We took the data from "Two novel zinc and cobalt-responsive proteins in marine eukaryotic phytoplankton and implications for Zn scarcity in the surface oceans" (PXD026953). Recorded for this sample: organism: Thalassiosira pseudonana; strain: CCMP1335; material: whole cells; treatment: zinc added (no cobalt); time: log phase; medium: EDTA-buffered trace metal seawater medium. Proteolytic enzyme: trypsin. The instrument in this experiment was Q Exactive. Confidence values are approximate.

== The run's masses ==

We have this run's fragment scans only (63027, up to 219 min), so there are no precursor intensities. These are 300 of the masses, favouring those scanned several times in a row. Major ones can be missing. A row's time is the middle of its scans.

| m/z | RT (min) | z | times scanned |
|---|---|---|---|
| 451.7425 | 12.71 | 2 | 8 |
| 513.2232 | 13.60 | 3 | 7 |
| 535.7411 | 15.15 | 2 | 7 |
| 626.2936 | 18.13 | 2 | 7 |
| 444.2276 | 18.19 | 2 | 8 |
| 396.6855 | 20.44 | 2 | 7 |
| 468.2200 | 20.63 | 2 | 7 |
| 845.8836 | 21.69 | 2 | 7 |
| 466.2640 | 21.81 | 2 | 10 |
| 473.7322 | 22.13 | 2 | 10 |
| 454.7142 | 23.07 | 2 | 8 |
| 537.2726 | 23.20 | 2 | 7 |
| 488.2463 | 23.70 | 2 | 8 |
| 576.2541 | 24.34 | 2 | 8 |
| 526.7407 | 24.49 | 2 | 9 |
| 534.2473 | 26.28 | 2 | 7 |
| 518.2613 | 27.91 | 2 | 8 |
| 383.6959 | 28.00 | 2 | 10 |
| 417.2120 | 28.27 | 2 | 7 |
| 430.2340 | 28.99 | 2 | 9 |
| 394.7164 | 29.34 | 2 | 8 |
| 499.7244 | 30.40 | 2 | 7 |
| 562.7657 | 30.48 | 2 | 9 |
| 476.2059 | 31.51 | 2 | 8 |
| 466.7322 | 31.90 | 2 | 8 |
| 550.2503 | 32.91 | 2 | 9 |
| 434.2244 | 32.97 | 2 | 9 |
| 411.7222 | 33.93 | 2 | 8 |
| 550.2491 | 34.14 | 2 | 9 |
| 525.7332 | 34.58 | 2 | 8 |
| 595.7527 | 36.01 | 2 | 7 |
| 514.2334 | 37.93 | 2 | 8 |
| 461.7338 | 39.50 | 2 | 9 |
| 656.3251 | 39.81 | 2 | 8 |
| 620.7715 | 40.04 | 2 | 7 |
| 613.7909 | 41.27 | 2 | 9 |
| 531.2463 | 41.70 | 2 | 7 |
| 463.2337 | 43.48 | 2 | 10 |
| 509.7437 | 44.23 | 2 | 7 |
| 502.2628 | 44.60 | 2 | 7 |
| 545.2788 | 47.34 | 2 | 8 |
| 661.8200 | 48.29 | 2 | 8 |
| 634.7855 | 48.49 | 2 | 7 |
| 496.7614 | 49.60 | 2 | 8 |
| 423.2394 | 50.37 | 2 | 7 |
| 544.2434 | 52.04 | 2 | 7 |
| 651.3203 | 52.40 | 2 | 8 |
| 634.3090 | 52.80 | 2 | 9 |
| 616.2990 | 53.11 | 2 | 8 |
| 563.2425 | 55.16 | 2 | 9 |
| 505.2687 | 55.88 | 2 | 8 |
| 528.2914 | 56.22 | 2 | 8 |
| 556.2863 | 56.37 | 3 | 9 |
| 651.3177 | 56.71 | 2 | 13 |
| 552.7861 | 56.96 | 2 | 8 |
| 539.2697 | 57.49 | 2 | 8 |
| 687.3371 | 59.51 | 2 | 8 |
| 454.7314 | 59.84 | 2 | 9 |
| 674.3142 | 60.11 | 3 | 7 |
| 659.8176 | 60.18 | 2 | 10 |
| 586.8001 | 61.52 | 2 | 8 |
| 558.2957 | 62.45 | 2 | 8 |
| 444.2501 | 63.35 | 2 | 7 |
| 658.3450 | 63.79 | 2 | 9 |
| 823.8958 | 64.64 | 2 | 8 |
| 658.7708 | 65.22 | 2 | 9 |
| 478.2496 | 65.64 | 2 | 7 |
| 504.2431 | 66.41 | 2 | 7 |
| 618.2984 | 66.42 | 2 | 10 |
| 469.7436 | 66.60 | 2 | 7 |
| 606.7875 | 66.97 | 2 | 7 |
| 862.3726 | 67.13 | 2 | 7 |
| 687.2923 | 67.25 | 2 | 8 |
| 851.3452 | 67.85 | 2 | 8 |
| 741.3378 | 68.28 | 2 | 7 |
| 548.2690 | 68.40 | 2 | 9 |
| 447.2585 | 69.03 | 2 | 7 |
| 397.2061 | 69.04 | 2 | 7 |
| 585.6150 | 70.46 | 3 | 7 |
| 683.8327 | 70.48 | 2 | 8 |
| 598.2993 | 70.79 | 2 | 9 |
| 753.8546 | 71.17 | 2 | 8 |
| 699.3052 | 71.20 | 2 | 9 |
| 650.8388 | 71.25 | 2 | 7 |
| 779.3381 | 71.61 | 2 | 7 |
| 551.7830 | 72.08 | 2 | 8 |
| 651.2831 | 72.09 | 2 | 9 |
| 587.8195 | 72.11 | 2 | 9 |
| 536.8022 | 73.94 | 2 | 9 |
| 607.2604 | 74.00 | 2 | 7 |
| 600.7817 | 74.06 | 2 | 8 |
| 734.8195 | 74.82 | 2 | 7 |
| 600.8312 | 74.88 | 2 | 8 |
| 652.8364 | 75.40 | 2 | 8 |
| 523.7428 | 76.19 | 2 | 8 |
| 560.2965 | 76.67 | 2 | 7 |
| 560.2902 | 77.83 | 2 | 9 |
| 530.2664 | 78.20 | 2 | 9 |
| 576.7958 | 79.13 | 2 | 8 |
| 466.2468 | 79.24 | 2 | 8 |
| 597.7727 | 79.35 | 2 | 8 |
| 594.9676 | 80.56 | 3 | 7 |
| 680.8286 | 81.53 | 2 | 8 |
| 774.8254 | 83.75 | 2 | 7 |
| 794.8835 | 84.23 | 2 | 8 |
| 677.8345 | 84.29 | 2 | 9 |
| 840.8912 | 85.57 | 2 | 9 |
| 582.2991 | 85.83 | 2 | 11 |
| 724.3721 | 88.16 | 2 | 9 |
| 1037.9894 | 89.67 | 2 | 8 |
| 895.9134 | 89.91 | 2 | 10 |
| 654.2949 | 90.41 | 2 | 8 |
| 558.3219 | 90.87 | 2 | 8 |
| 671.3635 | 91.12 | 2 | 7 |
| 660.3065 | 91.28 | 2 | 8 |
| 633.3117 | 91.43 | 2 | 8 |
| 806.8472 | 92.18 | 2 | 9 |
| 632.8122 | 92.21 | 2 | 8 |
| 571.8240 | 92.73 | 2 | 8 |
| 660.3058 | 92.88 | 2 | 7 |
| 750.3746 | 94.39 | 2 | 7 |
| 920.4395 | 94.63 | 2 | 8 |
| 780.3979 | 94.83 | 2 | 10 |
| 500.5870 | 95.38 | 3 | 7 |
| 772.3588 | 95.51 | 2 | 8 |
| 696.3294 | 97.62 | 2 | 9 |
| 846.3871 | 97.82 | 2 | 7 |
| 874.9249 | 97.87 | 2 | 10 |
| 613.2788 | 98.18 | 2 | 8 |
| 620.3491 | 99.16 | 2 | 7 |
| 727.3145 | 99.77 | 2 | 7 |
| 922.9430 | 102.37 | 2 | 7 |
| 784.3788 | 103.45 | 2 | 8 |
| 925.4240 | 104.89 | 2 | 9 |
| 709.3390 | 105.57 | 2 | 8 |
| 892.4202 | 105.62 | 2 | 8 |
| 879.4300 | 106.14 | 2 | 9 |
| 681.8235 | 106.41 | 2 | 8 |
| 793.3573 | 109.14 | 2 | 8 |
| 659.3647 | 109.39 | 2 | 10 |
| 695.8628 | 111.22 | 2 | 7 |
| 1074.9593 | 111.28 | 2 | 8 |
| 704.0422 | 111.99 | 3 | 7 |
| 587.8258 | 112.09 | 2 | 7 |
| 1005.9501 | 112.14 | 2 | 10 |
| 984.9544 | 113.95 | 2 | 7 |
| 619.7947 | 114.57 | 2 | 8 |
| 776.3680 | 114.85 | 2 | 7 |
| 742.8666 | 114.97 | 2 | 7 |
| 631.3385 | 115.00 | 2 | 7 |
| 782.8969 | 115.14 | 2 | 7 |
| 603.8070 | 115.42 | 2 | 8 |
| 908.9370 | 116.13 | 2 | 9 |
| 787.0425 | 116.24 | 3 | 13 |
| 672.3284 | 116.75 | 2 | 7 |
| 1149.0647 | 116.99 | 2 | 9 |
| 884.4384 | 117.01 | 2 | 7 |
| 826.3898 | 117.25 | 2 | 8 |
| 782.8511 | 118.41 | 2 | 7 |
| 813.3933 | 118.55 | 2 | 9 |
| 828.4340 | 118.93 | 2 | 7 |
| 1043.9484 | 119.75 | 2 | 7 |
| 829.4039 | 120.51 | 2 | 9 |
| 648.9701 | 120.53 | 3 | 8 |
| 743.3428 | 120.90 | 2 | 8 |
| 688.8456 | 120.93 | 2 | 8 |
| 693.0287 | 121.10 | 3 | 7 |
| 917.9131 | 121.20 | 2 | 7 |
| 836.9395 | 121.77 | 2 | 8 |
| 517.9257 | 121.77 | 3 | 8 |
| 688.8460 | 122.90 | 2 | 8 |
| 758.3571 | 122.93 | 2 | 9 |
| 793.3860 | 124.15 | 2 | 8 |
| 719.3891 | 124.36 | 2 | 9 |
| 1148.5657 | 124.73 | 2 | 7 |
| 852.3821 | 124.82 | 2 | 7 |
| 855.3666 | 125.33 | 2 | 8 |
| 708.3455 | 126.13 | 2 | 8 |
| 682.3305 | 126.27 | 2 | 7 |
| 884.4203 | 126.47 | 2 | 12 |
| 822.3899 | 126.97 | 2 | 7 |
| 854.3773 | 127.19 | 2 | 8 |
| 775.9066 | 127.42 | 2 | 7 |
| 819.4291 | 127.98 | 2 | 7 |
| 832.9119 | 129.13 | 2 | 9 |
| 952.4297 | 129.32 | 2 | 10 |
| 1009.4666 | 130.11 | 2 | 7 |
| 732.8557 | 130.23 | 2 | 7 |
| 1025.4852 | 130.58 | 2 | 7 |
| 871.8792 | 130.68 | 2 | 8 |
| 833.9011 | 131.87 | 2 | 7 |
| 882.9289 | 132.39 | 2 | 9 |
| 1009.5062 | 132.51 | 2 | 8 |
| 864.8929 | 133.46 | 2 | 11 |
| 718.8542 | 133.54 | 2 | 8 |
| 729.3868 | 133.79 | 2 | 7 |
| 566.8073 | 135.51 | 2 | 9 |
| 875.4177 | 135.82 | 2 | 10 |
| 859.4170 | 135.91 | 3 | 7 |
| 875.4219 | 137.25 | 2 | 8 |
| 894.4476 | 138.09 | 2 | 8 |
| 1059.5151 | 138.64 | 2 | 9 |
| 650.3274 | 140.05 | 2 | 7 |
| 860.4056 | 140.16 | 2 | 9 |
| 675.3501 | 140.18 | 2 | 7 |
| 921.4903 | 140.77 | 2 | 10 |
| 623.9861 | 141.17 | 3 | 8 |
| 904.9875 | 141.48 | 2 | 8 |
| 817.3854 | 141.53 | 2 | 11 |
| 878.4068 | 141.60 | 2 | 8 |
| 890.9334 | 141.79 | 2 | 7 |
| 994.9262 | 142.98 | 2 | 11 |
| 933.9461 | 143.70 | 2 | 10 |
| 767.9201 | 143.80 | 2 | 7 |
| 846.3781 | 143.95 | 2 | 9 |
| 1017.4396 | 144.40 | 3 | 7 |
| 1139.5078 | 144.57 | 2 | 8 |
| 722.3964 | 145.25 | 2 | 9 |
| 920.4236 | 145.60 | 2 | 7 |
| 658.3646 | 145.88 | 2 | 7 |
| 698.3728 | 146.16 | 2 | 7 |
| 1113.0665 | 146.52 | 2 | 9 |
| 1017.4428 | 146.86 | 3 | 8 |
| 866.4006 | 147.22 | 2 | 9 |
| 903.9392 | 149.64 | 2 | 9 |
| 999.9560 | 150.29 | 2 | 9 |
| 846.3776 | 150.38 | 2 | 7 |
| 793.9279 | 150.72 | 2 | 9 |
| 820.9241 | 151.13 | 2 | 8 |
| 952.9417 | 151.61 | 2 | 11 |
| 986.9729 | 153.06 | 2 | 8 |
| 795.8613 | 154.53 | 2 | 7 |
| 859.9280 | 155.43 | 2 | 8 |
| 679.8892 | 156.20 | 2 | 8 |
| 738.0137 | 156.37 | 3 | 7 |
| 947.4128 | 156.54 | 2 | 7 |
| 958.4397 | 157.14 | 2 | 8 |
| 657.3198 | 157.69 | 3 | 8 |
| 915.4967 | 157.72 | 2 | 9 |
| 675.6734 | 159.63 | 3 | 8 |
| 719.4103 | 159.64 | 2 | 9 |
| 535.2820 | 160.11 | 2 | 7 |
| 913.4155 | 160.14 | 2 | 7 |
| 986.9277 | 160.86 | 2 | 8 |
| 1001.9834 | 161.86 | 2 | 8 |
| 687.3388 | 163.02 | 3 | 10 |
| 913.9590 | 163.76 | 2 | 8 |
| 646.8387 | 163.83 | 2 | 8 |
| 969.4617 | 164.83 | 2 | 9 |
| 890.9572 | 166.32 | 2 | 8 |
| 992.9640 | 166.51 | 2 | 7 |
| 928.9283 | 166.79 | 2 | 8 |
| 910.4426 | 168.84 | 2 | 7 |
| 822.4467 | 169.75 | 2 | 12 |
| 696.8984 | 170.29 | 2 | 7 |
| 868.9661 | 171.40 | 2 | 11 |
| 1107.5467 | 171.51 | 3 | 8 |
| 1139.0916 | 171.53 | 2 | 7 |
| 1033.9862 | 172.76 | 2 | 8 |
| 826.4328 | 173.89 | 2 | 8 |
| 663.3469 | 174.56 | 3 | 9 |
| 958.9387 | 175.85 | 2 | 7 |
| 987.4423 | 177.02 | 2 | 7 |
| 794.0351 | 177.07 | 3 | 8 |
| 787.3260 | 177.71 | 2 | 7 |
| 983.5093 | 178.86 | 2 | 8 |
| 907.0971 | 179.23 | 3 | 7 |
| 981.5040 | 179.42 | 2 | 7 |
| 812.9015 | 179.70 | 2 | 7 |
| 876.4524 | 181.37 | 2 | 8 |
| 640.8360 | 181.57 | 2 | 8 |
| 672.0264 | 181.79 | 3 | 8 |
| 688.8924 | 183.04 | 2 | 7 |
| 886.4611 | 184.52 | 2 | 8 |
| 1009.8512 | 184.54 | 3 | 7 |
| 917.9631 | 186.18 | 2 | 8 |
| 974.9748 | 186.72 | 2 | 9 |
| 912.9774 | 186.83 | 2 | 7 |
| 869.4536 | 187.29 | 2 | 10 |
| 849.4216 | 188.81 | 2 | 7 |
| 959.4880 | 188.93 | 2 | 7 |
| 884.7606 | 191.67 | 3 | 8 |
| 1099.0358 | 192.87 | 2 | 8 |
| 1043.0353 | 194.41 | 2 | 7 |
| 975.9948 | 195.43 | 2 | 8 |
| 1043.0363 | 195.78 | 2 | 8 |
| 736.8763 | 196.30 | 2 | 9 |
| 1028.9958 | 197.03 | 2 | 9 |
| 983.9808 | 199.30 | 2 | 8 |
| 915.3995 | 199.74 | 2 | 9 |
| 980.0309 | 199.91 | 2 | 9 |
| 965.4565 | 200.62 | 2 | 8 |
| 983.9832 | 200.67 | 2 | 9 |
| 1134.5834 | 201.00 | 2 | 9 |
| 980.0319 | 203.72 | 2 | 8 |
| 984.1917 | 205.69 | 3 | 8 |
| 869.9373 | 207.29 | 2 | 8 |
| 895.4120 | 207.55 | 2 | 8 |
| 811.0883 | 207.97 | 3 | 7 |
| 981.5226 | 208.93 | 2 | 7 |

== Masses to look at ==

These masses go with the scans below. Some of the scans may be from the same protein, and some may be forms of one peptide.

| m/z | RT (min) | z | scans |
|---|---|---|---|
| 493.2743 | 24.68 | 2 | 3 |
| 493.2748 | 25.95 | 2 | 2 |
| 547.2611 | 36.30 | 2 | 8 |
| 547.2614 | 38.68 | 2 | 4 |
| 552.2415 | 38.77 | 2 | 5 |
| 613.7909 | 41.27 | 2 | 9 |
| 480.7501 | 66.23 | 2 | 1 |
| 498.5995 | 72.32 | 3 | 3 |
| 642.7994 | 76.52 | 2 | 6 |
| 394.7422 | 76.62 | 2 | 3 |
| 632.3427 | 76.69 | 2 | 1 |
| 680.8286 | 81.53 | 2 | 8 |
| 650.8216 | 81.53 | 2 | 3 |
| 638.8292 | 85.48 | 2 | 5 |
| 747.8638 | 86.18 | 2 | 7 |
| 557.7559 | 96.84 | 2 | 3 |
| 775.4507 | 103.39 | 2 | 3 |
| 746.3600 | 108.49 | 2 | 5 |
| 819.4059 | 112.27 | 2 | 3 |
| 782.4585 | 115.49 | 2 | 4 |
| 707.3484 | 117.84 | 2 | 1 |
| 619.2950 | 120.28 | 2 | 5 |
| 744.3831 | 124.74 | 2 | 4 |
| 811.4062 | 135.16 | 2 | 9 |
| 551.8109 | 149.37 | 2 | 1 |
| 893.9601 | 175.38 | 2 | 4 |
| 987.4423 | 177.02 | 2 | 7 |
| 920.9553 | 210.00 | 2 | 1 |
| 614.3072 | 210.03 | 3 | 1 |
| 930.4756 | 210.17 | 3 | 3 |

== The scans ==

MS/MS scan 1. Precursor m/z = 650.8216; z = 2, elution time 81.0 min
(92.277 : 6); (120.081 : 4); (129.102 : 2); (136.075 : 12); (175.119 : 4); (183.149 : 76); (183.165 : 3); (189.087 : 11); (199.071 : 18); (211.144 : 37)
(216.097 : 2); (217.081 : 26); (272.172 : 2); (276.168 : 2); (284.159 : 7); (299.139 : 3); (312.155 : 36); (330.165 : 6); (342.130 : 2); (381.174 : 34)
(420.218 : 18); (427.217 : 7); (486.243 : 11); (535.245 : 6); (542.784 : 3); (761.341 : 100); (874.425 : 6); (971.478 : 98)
Call: DTIPIPEDGSTR (prob. 0.99)
From: Phosphoadenosine-phosphosulphate reductase (THAPSDRAFT_24887, B8CCL3, Thalassiosira pseudonana)
What each peak is: 175.119 is y1, 183.149 is internal IP-CO, 189.087 is a2, 199.071 is b2-H2O, 211.144 is internal IP, 217.081 is b2, 276.168 is y2, 312.155 is b3-H2O, 330.165 is b3, 342.130 is internal PED, 381.174 is y7²⁺, 420.218 is y4, 427.217 is b4, 486.243 is y9²⁺, 535.245 is y5, 542.784 is y10²⁺, 761.341 is y7, 874.425 is y8, 971.478 is y9

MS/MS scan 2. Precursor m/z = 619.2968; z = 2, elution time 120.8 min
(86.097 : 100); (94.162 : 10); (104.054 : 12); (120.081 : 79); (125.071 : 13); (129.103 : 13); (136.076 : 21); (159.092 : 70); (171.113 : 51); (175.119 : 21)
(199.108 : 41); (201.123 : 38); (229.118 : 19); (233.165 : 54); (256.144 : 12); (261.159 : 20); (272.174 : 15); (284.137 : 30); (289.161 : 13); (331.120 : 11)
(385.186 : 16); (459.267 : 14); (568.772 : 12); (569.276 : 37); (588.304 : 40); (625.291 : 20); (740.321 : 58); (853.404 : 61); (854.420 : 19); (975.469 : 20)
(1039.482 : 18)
Call: TPWLDYASER (prob. 0.99)
From: Phosphoadenosine-phosphosulphate reductase (THAPSDRAFT_24887, B8CCL3, Thalassiosira pseudonana)
What each peak is: 86.097 is immonium L/I, 136.076 is immonium Y, 159.092 is immonium W, 171.113 is a2, 175.119 is y1, 199.108 is b2, 201.123 is internal LD-CO, 229.118 is internal LD, 256.144 is internal PW-CO, 284.137 is internal PW, 385.186 is b3, 568.772 is y9²⁺, 625.291 is y5, 740.321 is y6, 853.404 is y7, 1039.482 is y8

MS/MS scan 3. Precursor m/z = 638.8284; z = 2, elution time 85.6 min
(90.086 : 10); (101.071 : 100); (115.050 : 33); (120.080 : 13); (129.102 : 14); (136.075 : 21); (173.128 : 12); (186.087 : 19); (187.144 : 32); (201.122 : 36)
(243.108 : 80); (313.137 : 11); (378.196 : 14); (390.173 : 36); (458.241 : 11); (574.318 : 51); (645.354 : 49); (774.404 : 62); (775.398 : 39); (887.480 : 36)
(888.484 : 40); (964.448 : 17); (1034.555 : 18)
Call: GGQFLEAPVSGSK (prob. 0.99)
From: 3-hydroxyisobutyrate dehydrogenase (THAPSDRAFT_2669, B8BV12, Thalassiosira pseudonana)
What each peak is: 101.071 is immonium Q, 115.050 is b2, 120.080 is immonium F, 129.102 is y1-H2O, 186.087 is internal GQ, 243.108 is b3, 378.196 is y4, 390.173 is b4, 574.318 is y6, 645.354 is y7, 774.404 is y8, 887.480 is y9, 888.484 is y9 iso1, 1034.555 is y10

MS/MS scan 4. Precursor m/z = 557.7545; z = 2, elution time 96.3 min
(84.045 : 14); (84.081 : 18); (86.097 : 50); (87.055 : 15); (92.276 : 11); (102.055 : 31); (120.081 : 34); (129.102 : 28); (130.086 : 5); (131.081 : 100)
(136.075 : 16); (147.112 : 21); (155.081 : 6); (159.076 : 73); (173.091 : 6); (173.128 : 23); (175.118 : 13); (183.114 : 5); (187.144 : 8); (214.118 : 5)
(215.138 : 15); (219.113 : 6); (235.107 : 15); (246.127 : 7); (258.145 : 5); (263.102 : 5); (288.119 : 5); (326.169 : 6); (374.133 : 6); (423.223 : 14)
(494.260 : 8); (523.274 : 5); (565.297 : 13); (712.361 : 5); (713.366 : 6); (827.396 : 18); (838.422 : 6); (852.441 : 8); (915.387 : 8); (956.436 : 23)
Call: SAEDFAAFEK (prob. 0.99)
From: Phosphoadenosine-phosphosulphate reductase (THAPSDRAFT_24887, B8CCL3, Thalassiosira pseudonana)
What each peak is: 84.045 is immonium E-H2O, 84.081 is immonium K-NH3, 102.055 is immonium E, 120.081 is immonium F, 129.102 is y1-H2O, 130.086 is y1-NH3, 131.081 is a2, 147.112 is y1, 159.076 is b2, 219.113 is internal FA, 235.107 is internal DF-CO, 258.145 is y2-H2O, 263.102 is internal DF, 288.119 is b3, 423.223 is y3, 494.260 is y4, 565.297 is y5, 712.361 is y6, 827.396 is y7, 956.436 is y8

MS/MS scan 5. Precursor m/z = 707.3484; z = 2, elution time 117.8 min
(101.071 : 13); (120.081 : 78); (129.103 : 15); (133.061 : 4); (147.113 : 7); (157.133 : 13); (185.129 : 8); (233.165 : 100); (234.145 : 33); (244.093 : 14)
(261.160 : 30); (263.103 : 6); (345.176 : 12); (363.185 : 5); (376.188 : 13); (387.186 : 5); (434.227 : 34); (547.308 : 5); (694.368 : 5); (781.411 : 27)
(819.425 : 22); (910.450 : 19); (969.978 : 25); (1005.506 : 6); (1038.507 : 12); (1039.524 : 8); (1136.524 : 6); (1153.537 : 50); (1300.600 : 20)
Call: IFDQESFIAESK (prob. 0.99)
From: Phosphoadenosine-phosphosulphate reductase (THAPSDRAFT_24887, B8CCL3, Thalassiosira pseudonana)
What each peak is: 101.071 is immonium Q, 120.081 is immonium F, 129.103 is y1-H2O, 147.113 is y1, 157.133 is internal IA-CO, 185.129 is internal IA, 233.165 is a2, 234.145 is y2, 244.093 is internal DQ, 261.160 is b2, 263.103 is internal FD, 345.176 is y3-H2O, 363.185 is y3, 376.188 is b3, 434.227 is y4, 547.308 is y5, 694.368 is y6, 781.411 is y7, 910.450 is y8, 1038.507 is y9, 1136.524 is y10-NH3, 1153.537 is y10, 1300.600 is y11

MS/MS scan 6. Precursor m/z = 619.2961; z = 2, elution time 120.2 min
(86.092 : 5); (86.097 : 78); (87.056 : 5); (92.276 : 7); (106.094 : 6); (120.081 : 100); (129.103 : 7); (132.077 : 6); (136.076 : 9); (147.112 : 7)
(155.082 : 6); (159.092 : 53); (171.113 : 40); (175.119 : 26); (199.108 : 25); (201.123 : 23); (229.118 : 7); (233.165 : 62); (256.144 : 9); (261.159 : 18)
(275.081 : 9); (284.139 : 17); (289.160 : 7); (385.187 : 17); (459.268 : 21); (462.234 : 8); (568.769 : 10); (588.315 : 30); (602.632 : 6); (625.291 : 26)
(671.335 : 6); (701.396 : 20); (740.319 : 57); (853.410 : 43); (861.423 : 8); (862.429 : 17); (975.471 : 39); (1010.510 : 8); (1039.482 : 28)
Same precursor as scan 2. Recurring here: that scan's b2, b3, y1, y5, y6, y7, y8 and y9²⁺.
Call: TPWLDYASER (prob. 0.99)
From: Phosphoadenosine-phosphosulphate reductase (THAPSDRAFT_24887, B8CCL3, Thalassiosira pseudonana)
What each peak is: 86.097 is immonium L/I, 136.076 is immonium Y, 159.092 is immonium W, 171.113 is a2, 175.119 is y1, 199.108 is b2, 201.123 is internal LD-CO, 229.118 is internal LD, 256.144 is internal PW-CO, 284.139 is internal PW, 385.187 is b3, 462.234 is y4, 568.769 is y9²⁺, 625.291 is y5, 740.319 is y6, 853.410 is y7, 1039.482 is y8
Likely co-fragmented peptide: FLNC[Carbamidomethyl]LEGINR [z=2] - 261.159 is b2, 289.160 is y2, 459.268 is y4, 701.396 is y6, 861.423 is y7, 975.471 is y8

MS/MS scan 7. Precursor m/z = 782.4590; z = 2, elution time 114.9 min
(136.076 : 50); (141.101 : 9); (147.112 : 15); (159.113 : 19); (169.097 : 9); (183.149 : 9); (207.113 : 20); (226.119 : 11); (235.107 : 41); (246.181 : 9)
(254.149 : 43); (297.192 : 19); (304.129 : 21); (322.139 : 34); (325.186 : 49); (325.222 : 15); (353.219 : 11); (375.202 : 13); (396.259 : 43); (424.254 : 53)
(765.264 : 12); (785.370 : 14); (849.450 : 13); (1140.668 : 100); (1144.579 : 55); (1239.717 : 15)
Call: APGVVPIVVSNPTVSK (prob. 0.90)
From: Oxidoreductase (THAPSDRAFT_1049, B8BT70, Thalassiosira pseudonana)
What each peak is: 141.101 is a2, 147.112 is y1, 169.097 is b2, 226.119 is b3, 254.149 is internal PGV, 297.192 is a4, 325.186 is b4, 353.219 is internal PGVV, 396.259 is a5, 424.254 is b5, 1140.668 is y11, 1239.717 is y12

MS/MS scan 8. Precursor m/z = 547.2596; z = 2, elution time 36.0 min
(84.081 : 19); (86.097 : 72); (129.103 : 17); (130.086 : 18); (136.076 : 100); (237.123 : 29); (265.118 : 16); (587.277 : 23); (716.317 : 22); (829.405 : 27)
Call: YTLEHSESK (prob. 0.90)
From: AMP-dependent synthetase/ligase domain-containing protein (THAPSDRAFT_25042, B8CDL6, Thalassiosira pseudonana)
What each peak is: 84.081 is immonium K-NH3, 86.097 is immonium L/I, 129.103 is y1-H2O, 130.086 is y1-NH3, 136.076 is immonium Y, 237.123 is a2, 265.118 is b2, 587.277 is y5, 716.317 is y6, 829.405 is y7

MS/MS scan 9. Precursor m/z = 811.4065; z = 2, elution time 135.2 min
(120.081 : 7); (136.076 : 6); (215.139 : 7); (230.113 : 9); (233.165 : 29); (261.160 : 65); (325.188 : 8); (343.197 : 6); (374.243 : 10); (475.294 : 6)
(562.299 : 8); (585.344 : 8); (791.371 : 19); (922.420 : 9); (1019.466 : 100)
Call: IFLTQPMGGDAMNVK (prob. 0.99)
From: AMP-dependent synthetase/ligase domain-containing protein (THAPSDRAFT_25042, B8CDL6, Thalassiosira pseudonana)
What each peak is: 120.081 is immonium F, 215.139 is internal LT, 230.113 is internal TQ, 233.165 is a2, 261.160 is b2, 343.197 is y3-NH3, 374.243 is b3, 475.294 is b4, 562.299 is y5, 585.344 is b5-H2O, 791.371 is y8, 922.420 is y9, 1019.466 is y10

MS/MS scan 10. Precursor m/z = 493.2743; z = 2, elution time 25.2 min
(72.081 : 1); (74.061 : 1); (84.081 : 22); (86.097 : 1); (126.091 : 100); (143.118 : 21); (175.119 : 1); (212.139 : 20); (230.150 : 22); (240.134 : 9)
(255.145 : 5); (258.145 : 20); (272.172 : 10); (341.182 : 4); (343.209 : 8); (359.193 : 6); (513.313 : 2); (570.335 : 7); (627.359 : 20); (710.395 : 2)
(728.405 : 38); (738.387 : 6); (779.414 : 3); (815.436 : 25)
Call: SGLTQIPNR (prob. 0.60); or SGLTQINPR (prob. 0.15)
The order of two neighbouring residues is in doubt.
From: JAB1/MPN/MOV34 metalloenzyme domain-containing protein (THAPSDRAFT_26140, B8BVU2, Thalassiosira pseudonana), if the peptide is right
What each peak is under the best match: 74.061 is immonium T, 86.097 is immonium L/I, 175.119 is y1, 230.150 is a3, 240.134 is b3-H2O, 258.145 is b3, 341.182 is b4-H2O, 359.193 is b4, 627.359 is y5, 710.395 is y6-H2O, 728.405 is y6

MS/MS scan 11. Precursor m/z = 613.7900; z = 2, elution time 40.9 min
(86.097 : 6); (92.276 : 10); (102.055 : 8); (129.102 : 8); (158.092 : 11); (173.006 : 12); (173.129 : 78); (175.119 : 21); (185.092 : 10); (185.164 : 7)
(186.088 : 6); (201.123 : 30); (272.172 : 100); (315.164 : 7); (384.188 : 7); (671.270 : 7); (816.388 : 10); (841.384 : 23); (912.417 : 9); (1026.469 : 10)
Call: TVNAGLDDHER (prob. 0.99)
From: AMP-dependent synthetase/ligase domain-containing protein (THAPSDRAFT_25042, B8CDL6, Thalassiosira pseudonana)
What each peak is: 86.097 is immonium L/I, 102.055 is immonium E, 158.092 is y1-NH3, 173.129 is a2, 175.119 is y1, 186.088 is internal NA, 201.123 is b2, 315.164 is b3, 671.270 is y5, 841.384 is y7, 912.417 is y8, 1026.469 is y9

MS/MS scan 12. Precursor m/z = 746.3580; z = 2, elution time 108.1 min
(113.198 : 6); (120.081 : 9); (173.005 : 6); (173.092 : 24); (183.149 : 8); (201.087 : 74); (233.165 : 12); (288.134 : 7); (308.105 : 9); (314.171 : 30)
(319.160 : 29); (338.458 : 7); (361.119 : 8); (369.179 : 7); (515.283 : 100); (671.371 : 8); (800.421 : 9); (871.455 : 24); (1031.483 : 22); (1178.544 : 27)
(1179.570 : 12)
Call: AEIFC[Carbamidomethyl]AEGVPVGDK (prob. 0.99)
From: Phosphoadenosine-phosphosulphate reductase (THAPSDRAFT_24887, B8CCL3, Thalassiosira pseudonana)
What each peak is: 120.081 is immonium F, 173.092 is a2, 201.087 is b2, 308.105 is internal FC[Carbamidomethyl], 314.171 is b3, 319.160 is y3, 361.119 is internal C[Carbamidomethyl]AE, 369.179 is internal PVGD, 515.283 is y5, 671.371 is y7, 800.421 is y8, 871.455 is y9, 1031.483 is y10, 1178.544 is y11

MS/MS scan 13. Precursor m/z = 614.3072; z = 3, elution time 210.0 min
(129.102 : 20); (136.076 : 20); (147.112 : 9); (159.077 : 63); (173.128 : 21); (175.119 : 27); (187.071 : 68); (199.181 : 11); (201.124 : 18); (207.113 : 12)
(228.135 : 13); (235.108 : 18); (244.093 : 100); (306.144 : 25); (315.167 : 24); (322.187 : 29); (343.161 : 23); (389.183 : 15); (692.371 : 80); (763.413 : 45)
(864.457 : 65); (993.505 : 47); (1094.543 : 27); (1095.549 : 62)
Call: DAGVAYAVTETAEQLFR (prob. 0.99)
From: 3-hydroxyisobutyrate dehydrogenase (THAPSDRAFT_2669, B8BV12, Thalassiosira pseudonana)
What each peak is: 136.076 is immonium Y, 159.077 is a2, 173.128 is internal VT-CO, 175.119 is y1, 187.071 is b2, 201.124 is internal VT, 207.113 is internal AY-CO, 228.135 is internal AGV, 235.108 is internal AY, 244.093 is b3, 306.144 is internal AYA, 315.167 is a4, 322.187 is y2, 343.161 is b4, 692.371 is y5, 763.413 is y6, 864.457 is y7, 993.505 is y8, 1094.543 is y9

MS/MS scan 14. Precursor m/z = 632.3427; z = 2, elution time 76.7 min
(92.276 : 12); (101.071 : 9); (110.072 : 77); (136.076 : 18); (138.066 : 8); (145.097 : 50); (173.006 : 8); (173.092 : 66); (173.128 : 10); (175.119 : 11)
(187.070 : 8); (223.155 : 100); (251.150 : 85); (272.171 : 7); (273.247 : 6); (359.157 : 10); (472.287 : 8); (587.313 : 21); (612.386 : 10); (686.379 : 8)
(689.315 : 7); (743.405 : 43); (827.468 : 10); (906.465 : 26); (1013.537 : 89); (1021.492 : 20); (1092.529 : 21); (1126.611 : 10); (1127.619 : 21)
Call: not identified

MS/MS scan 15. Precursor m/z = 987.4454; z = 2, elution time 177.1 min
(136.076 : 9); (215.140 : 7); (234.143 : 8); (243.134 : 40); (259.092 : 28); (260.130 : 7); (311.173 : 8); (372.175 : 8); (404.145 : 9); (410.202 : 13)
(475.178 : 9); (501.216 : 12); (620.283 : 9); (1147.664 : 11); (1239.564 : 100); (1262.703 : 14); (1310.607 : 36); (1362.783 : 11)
Call: IEEEYAPMLDEWYASK (prob. 0.90)
From: AMP-dependent synthetase/ligase domain-containing protein (THAPSDRAFT_25042, B8CDL6, Thalassiosira pseudonana)
What each peak is: 136.076 is immonium Y, 215.140 is a2, 234.143 is y2, 243.134 is b2, 259.092 is internal EE, 372.175 is b3, 501.216 is b4, 620.283 is y10²⁺, 1239.564 is y10, 1310.607 is y11

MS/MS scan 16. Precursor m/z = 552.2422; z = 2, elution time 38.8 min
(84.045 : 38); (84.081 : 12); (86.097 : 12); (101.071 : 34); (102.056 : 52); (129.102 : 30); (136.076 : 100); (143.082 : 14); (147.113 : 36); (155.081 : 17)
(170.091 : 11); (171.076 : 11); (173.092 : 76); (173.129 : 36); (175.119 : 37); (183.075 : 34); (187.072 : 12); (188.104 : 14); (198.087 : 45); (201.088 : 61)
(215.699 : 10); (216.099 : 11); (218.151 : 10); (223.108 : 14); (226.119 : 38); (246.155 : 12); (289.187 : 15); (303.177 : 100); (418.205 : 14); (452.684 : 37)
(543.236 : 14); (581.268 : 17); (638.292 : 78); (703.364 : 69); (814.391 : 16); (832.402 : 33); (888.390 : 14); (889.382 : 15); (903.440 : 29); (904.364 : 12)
Call: QSSYGYDQR (prob. 0.99)
From: Oxidoreductase (THAPSDRAFT_1049, B8BT70, Thalassiosira pseudonana)
What each peak is: 84.045 is immonium Q-NH3, 101.071 is a1, 136.076 is immonium Y, 175.119 is y1, 188.104 is a2, 198.087 is b2-H2O, 216.099 is b2, 303.177 is y2, 418.205 is y3, 543.236 is precursor-H2O²⁺, 581.268 is y4, 638.292 is y5, 888.390 is y7

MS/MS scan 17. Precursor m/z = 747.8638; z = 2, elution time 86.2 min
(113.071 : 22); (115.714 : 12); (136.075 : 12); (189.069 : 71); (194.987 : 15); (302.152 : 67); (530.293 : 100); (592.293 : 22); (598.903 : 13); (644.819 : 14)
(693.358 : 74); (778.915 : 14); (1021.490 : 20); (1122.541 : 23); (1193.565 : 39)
Call: GMIATDNVYPNTAK (prob. 0.90)
From: Oxidoreductase (THAPSDRAFT_1049, B8BT70, Thalassiosira pseudonana)
What each peak is: 136.075 is immonium Y, 189.069 is b2, 302.152 is b3, 530.293 is y5, 644.819 is y12-H2O²⁺, 693.358 is y6, 1021.490 is y9, 1122.541 is y10, 1193.565 is y11

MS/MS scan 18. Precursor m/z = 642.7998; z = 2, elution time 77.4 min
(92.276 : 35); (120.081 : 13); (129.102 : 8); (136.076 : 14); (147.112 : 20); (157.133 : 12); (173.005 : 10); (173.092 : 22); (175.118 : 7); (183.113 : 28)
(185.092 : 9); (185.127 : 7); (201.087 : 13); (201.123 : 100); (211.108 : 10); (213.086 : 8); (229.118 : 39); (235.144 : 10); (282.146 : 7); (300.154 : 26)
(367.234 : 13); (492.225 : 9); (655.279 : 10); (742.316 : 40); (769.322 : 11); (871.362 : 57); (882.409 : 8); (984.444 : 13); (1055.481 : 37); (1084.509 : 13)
Call: AETTLNYGMER (prob. 0.95)
From: Beta'-coat protein (COP3, B8C0Z9, Thalassiosira pseudonana)
What each peak is: 136.076 is immonium Y, 173.092 is a2, 175.118 is y1, 201.087 is b2, 492.225 is y4, 655.279 is y5, 769.322 is y6, 882.409 is y7, 1084.509 is y9
Likely co-fragmented peptide: EVAIEC[Carbamidomethyl]NSFSK [z=2] - 147.112 is y1, 229.118 is b2, 300.154 is b3, 742.316 is y6, 871.362 is y7, 984.444 is y8, 1055.481 is y9

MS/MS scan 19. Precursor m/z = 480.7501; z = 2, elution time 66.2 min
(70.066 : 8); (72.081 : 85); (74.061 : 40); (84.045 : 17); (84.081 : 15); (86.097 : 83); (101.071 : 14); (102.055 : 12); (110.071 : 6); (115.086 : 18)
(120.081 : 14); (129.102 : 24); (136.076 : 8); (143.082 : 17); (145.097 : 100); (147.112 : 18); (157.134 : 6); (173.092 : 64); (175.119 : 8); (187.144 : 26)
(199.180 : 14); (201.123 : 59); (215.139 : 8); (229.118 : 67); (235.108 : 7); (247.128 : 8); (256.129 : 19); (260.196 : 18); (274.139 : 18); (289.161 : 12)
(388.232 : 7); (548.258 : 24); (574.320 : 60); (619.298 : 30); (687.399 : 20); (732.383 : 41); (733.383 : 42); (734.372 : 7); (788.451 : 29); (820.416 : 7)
Call: VELAC[Carbamidomethyl]VGGR (prob. 0.99)
From: AMP-dependent synthetase/ligase domain-containing protein (THAPSDRAFT_25042, B8CDL6, Thalassiosira pseudonana)
What each peak is: 72.081 is immonium V, 84.045 is immonium E-H2O, 86.097 is immonium L/I, 102.055 is immonium E, 175.119 is y1, 201.123 is a2, 229.118 is b2, 289.161 is y3, 388.232 is y4, 548.258 is y5, 619.298 is y6, 732.383 is y7
Likely co-fragmented peptide: TATLGAGELK [z=2] - 147.112 is y1, 173.092 is b2, 260.196 is y2, 274.139 is b3, 574.320 is y6, 687.399 is y7, 788.451 is y8

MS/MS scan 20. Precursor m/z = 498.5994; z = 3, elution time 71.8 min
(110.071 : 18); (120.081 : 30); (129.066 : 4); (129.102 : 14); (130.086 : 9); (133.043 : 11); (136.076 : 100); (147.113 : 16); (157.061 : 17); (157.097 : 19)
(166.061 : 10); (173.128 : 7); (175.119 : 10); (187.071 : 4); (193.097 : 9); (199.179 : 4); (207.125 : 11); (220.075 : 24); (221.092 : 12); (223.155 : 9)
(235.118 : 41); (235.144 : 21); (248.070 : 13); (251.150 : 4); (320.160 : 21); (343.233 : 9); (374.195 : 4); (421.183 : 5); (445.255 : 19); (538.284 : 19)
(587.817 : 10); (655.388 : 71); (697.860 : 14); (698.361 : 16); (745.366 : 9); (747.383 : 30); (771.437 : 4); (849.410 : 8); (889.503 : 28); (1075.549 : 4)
Call: VGYVGEPHPGVVQR (prob. 0.99)
From: AMP-dependent synthetase/ligase domain-containing protein (THAPSDRAFT_25042, B8CDL6, Thalassiosira pseudonana)
What each peak is: 110.071 is immonium H, 129.102 is a2, 136.076 is immonium Y, 157.097 is b2, 175.119 is y1, 187.071 is internal GE, 193.097 is internal GY-CO, 207.125 is internal PH-CO, 221.092 is internal GY, 235.118 is internal PH, 320.160 is b3, 421.183 is internal GEPH, 445.255 is y8²⁺, 538.284 is y10²⁺, 587.817 is y11²⁺, 655.388 is y6, 697.860 is y13²⁺, 698.361 is y13²⁺ iso1, 889.503 is y8, 1075.549 is y10

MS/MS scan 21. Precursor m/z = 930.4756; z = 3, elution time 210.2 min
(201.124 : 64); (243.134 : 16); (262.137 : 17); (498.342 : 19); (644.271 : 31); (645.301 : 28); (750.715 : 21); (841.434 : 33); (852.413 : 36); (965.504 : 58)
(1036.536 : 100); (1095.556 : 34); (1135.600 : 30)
Call: SLVEDTPVPC[Carbamidomethyl]TGIDGLVALTM[Oxidation]SLAADK (prob. 0.90)
From: Oxidoreductase (THAPSDRAFT_1049, B8BT70, Thalassiosira pseudonana)
What each peak is: 201.124 is b2, 262.137 is y2, 644.271 is internal PC[Carbamidomethyl]TGID, 645.301 is b6, 841.434 is b8, 852.413 is y8, 965.504 is y9, 1036.536 is y10, 1135.600 is y11

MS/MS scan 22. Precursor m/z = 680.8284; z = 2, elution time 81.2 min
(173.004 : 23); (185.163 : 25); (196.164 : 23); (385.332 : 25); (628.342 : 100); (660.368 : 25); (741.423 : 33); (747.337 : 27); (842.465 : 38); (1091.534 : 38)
Call: MSNDATLPLNER (prob. 0.90)
From: Mitochondrial carrier protein (THAPSDRAFT_20731, B8BQD1, Thalassiosira pseudonana)
What each peak is: 628.342 is y5, 741.423 is y6, 842.465 is y7

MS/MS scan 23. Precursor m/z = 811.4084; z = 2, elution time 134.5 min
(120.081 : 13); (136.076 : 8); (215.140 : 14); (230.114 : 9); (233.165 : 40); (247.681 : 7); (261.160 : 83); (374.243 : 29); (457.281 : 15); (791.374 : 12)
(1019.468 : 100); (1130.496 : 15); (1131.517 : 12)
Same precursor as scan 9. Recurring here: scan 9's b2, b3, y8 and y10.
Call: IFLTQPMGGDAMNVK (prob. 0.90)
From: AMP-dependent synthetase/ligase domain-containing protein (THAPSDRAFT_25042, B8CDL6, Thalassiosira pseudonana)
What each peak is: 120.081 is immonium F, 215.140 is internal LT, 230.114 is internal TQ, 233.165 is a2, 261.160 is b2, 374.243 is b3, 457.281 is b4-H2O, 791.374 is y8, 1019.468 is y10, 1130.496 is y11-NH3

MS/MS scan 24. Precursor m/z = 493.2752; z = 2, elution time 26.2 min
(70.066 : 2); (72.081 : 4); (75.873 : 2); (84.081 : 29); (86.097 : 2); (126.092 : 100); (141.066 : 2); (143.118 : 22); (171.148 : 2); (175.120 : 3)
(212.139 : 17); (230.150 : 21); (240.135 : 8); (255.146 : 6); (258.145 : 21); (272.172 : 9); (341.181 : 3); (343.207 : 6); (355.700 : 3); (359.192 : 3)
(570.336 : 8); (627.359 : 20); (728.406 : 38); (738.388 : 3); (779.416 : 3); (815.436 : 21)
Call: SGLTQIPNR (prob. 0.45); or SGLTQINPR (prob. 0.15)
The order of two neighbouring residues is in doubt.
From: JAB1/MPN/MOV34 metalloenzyme domain-containing protein (THAPSDRAFT_26140, B8BVU2, Thalassiosira pseudonana), if the peptide is right
What each peak is under the best match: 70.066 is immonium P, 86.097 is immonium L/I, 175.120 is y1, 230.150 is a3, 240.135 is b3-H2O, 258.145 is b3, 341.181 is b4-H2O, 355.700 is y6-H2O²⁺, 359.192 is b4, 627.359 is y5, 728.406 is y6

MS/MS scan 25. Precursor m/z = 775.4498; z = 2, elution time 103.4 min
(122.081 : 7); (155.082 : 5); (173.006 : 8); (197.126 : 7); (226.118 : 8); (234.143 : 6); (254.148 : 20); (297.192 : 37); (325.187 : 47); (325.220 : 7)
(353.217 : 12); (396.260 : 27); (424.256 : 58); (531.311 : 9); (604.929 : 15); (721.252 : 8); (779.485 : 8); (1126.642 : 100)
Call: APGVVPVVVSNPTVSK (prob. 0.90)
From: a variant or close relative of Oxidoreductase (THAPSDRAFT_1049, B8BT70, Thalassiosira pseudonana)
What each peak is: 155.082 is internal PG, 197.126 is internal VP, 226.118 is b3, 234.143 is y2, 254.148 is internal PGV, 297.192 is a4, 325.187 is b4, 353.217 is internal PGVV, 396.260 is a5, 424.256 is b5, 531.311 is y5, 1126.642 is y11

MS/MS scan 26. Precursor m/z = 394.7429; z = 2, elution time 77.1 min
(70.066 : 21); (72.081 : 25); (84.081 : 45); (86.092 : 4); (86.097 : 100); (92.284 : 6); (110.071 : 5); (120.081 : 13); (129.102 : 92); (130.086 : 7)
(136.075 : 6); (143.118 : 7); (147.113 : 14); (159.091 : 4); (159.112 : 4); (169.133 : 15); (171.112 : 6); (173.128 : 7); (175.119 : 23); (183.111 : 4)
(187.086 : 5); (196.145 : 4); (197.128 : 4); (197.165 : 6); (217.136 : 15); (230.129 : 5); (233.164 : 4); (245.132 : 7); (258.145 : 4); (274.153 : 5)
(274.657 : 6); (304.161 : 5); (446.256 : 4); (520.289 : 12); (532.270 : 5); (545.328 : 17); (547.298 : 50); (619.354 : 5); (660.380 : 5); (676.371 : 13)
Call: none found

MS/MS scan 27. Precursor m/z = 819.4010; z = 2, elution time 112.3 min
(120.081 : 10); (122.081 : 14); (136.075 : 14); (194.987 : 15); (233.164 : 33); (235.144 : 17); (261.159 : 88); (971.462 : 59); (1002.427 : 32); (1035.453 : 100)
Call: IFLTQPM[Oxidation]GGDAMNVK (prob. 0.30); or IFLTQPMGGDAM[Oxidation]NVK (prob. 0.30)
Too few site-determining ions to place the modification firmly.
From: AMP-dependent synthetase/ligase domain-containing protein (THAPSDRAFT_25042, B8CDL6, Thalassiosira pseudonana), if the peptide is right
What each peak is under the best match: 120.081 is immonium F, 233.164 is a2, 261.159 is b2, 971.462 is y10-CH4SO, 1035.453 is y10

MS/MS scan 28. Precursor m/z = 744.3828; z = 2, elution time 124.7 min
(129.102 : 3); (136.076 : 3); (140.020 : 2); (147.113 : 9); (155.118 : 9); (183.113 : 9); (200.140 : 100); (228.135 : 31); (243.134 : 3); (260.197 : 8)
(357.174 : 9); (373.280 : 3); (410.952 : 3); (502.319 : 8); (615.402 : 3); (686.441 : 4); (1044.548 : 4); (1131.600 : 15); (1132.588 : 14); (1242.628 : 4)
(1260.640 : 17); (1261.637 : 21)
Call: NIESNDEALEIIK (prob. 0.99)
From: Phosphoadenosine-phosphosulphate reductase (THAPSDRAFT_24887, B8CCL3, Thalassiosira pseudonana)
What each peak is: 129.102 is y1-H2O, 147.113 is y1, 200.140 is a2, 228.135 is b2, 243.134 is internal IE, 260.197 is y2, 357.174 is b3, 373.280 is y3, 502.319 is y4, 615.402 is y5, 686.441 is y6, 1044.548 is y9, 1131.600 is y10, 1242.628 is y11-H2O, 1260.640 is y11, 1261.637 is y11 iso1

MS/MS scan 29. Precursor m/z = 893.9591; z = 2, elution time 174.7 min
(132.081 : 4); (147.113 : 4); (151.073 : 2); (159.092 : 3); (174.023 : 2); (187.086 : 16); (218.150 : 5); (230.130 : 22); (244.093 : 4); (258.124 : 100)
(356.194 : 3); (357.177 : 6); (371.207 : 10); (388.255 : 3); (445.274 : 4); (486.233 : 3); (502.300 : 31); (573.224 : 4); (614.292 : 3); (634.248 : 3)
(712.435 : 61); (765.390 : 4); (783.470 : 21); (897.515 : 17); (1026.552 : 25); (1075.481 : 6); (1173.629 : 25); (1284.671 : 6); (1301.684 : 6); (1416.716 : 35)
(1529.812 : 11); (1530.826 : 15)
Call: AWIDQFENAPIGGGLAK (prob. 0.99)
From: Phosphoadenosine-phosphosulphate reductase (THAPSDRAFT_24887, B8CCL3, Thalassiosira pseudonana)
What each peak is: 147.113 is y1, 159.092 is immonium W, 218.150 is y2, 230.130 is a2, 244.093 is internal DQ, 258.124 is b2, 357.177 is internal IDQ, 371.207 is b3, 388.255 is y4, 445.274 is y5, 486.233 is b4, 502.300 is y6, 614.292 is b5, 712.435 is y8, 783.470 is y9, 897.515 is y10, 1026.552 is y11, 1075.481 is b9, 1173.629 is y12, 1284.671 is y13-NH3, 1301.684 is y13, 1416.716 is y14, 1529.812 is y15, 1530.826 is y15 iso1

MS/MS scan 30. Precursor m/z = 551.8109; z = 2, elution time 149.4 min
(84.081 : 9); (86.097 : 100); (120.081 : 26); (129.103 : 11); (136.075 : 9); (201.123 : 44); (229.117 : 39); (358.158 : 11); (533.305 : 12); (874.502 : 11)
Call: VEEIVSLWK (prob. 0.90)
From: Beta'-coat protein (COP3, B8C0Z9, Thalassiosira pseudonana)
What each peak is: 84.081 is immonium K-NH3, 86.097 is immonium L/I, 129.103 is y1-H2O, 201.123 is a2, 229.117 is b2, 358.158 is b3, 533.305 is y4, 874.502 is y7

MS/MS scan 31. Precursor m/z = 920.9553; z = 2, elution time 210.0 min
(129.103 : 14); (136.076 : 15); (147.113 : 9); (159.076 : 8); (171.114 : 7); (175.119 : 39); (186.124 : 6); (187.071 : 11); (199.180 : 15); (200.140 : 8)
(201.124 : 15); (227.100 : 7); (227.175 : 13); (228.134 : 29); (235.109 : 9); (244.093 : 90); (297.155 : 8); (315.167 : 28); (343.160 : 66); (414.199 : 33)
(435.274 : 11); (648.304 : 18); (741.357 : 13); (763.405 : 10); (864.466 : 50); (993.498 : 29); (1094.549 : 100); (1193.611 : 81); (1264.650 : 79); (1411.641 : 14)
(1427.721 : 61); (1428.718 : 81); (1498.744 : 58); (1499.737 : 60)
Same neutral mass as scan 13, in a different charge state and at about the same time. Shared peaks include scan 13's b2, b3, b4, y1, y6, y7, y8 and y9.
Call: DAGVAYAVTETAEQLFR (prob. 0.99)
From: 3-hydroxyisobutyrate dehydrogenase (THAPSDRAFT_2669, B8BV12, Thalassiosira pseudonana)
What each peak is: 136.076 is immonium Y, 159.076 is a2, 171.114 is internal VA, 175.119 is y1, 187.071 is b2, 201.124 is internal VT, 228.134 is internal AGV, 235.109 is internal AY, 244.093 is b3, 315.167 is a4, 343.160 is b4, 414.199 is b5, 435.274 is y3, 648.304 is b7, 741.357 is y13-NH3²⁺, 763.405 is y6, 864.466 is y7, 993.498 is y8, 1094.549 is y9, 1193.611 is y10, 1264.650 is y11, 1427.721 is y12, 1428.718 is y12 iso1, 1498.744 is y13, 1499.737 is y13 iso1

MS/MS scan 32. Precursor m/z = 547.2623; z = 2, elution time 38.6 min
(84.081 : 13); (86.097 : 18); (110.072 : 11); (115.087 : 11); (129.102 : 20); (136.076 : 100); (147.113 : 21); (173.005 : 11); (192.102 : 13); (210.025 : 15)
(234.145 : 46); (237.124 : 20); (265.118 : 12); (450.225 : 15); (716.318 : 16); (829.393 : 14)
The same precursor as scan 8, but 3 min later. The peaks in common include scan 8's b2, y6 and y7.
Call: YTLEHSESK (prob. 0.99)
From: AMP-dependent synthetase/ligase domain-containing protein (THAPSDRAFT_25042, B8CDL6, Thalassiosira pseudonana)
What each peak is: 84.081 is immonium K-NH3, 86.097 is immonium L/I, 110.072 is immonium H, 129.102 is y1-H2O, 136.076 is immonium Y, 147.113 is y1, 234.145 is y2, 237.124 is a2, 265.118 is b2, 450.225 is y4, 716.318 is y6, 829.393 is y7

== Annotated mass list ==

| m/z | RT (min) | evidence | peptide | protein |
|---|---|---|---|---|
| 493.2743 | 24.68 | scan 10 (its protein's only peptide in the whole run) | SGLTQIPNR (uncertain) | JAB1/MPN/MOV34 metalloenzyme domain-containing protein (B8BVU2), if the peptide is right (rests on one peptide) |
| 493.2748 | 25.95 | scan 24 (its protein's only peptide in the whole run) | SGLTQIPNR (only a guess) | JAB1/MPN/MOV34 metalloenzyme domain-containing protein (B8BVU2), if the peptide is right (rests on one peptide) |
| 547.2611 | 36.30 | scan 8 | YTLEHSESK | AMP-dependent synthetase/ligase domain-containing protein (B8CDL6) |
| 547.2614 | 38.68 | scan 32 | YTLEHSESK | AMP-dependent synthetase/ligase domain-containing protein (B8CDL6) |
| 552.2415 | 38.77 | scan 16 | QSSYGYDQR | Oxidoreductase (B8BT70) |
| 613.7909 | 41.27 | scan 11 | TVNAGLDDHER | AMP-dependent synthetase/ligase domain-containing protein (B8CDL6) |
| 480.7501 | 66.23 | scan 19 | VELAC[Carbamidomethyl]VGGR | AMP-dependent synthetase/ligase domain-containing protein (B8CDL6) |
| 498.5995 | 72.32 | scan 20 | VGYVGEPHPGVVQR | AMP-dependent synthetase/ligase domain-containing protein (B8CDL6) |
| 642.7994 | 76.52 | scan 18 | AETTLNYGMER | COP3 |
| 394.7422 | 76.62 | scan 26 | unknown | - |
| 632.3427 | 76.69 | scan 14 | unknown | - |
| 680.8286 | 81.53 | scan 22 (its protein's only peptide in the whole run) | MSNDATLPLNER | Mitochondrial carrier protein (B8BQD1) (rests on one peptide) |
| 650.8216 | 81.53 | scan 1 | DTIPIPEDGSTR | Phosphoadenosine-phosphosulphate reductase (B8CCL3) |
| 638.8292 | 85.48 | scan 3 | GGQFLEAPVSGSK | 3-hydroxyisobutyrate dehydrogenase (B8BV12) |
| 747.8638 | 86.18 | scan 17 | GMIATDNVYPNTAK | Oxidoreductase (B8BT70) |
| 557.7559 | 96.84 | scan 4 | SAEDFAAFEK | Phosphoadenosine-phosphosulphate reductase (B8CCL3) |
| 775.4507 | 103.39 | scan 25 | APGVVPVVVSNPTVSK | a variant or close relative of Oxidoreductase (B8BT70) |
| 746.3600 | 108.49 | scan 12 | AEIFC[Carbamidomethyl]AEGVPVGDK | Phosphoadenosine-phosphosulphate reductase (B8CCL3) |
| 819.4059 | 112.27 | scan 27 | IFLTQPM[Oxidation]GGDAMNVK (only a guess) | AMP-dependent synthetase/ligase domain-containing protein (B8CDL6), if the peptide is right |
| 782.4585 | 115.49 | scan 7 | APGVVPIVVSNPTVSK | Oxidoreductase (B8BT70) |
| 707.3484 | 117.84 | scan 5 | IFDQESFIAESK | Phosphoadenosine-phosphosulphate reductase (B8CCL3) |
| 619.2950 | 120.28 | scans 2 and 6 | TPWLDYASER | Phosphoadenosine-phosphosulphate reductase (B8CCL3) |
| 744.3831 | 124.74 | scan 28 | NIESNDEALEIIK | Phosphoadenosine-phosphosulphate reductase (B8CCL3) |
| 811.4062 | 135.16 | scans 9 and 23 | IFLTQPMGGDAMNVK | AMP-dependent synthetase/ligase domain-containing protein (B8CDL6) |
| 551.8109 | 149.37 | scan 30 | VEEIVSLWK | COP3 |
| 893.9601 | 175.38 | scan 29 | AWIDQFENAPIGGGLAK | Phosphoadenosine-phosphosulphate reductase (B8CCL3) |
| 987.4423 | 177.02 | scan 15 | IEEEYAPMLDEWYASK | AMP-dependent synthetase/ligase domain-containing protein (B8CDL6) |
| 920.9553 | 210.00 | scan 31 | DAGVAYAVTETAEQLFR | 3-hydroxyisobutyrate dehydrogenase (B8BV12) |
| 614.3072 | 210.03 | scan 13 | DAGVAYAVTETAEQLFR | 3-hydroxyisobutyrate dehydrogenase (B8BV12) |
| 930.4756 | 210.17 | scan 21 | SLVEDTPVPC[Carbamidomethyl]TGIDGLVALTM[Oxidation]SLAADK | Oxidoreductase (B8BT70) |

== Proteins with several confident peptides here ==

- Scans 1, 2, 4, 5, 6, 12, 28 and 29: 7 peptides of Phosphoadenosine-phosphosulphate reductase (THAPSDRAFT_24887, B8CCL3, Thalassiosira pseudonana). These scans cover residues 51-62, 144-157, 210-226, 265-276, 287-296, 337-349 and 426-435 of its 438 residues.
- Scans 3, 13 and 31: 2 peptides of 3-hydroxyisobutyrate dehydrogenase (THAPSDRAFT_2669, B8BV12, Thalassiosira pseudonana). These scans cover residues 123-135 and 263-279 of its 307 residues.
- Scans 7, 16, 17, 21 and 25: 5 peptides of Oxidoreductase (THAPSDRAFT_1049, B8BT70, Thalassiosira pseudonana) or of its close relatives.
- Scans 8, 9, 11, 15, 19, 20, 23 and 32: 6 peptides of AMP-dependent synthetase/ligase domain-containing protein (THAPSDRAFT_25042, B8CDL6, Thalassiosira pseudonana). These scans cover residues 29-43, 110-118, 365-378, 460-468, 505-515 and 544-559 of its 567 residues. Scan 27 may belong here too.
- Scans 18 and 30: 2 peptides of Beta'-coat protein (COP3, B8C0Z9, Thalassiosira pseudonana). These scans cover residues 300-310 and 824-832 of its 1047 residues.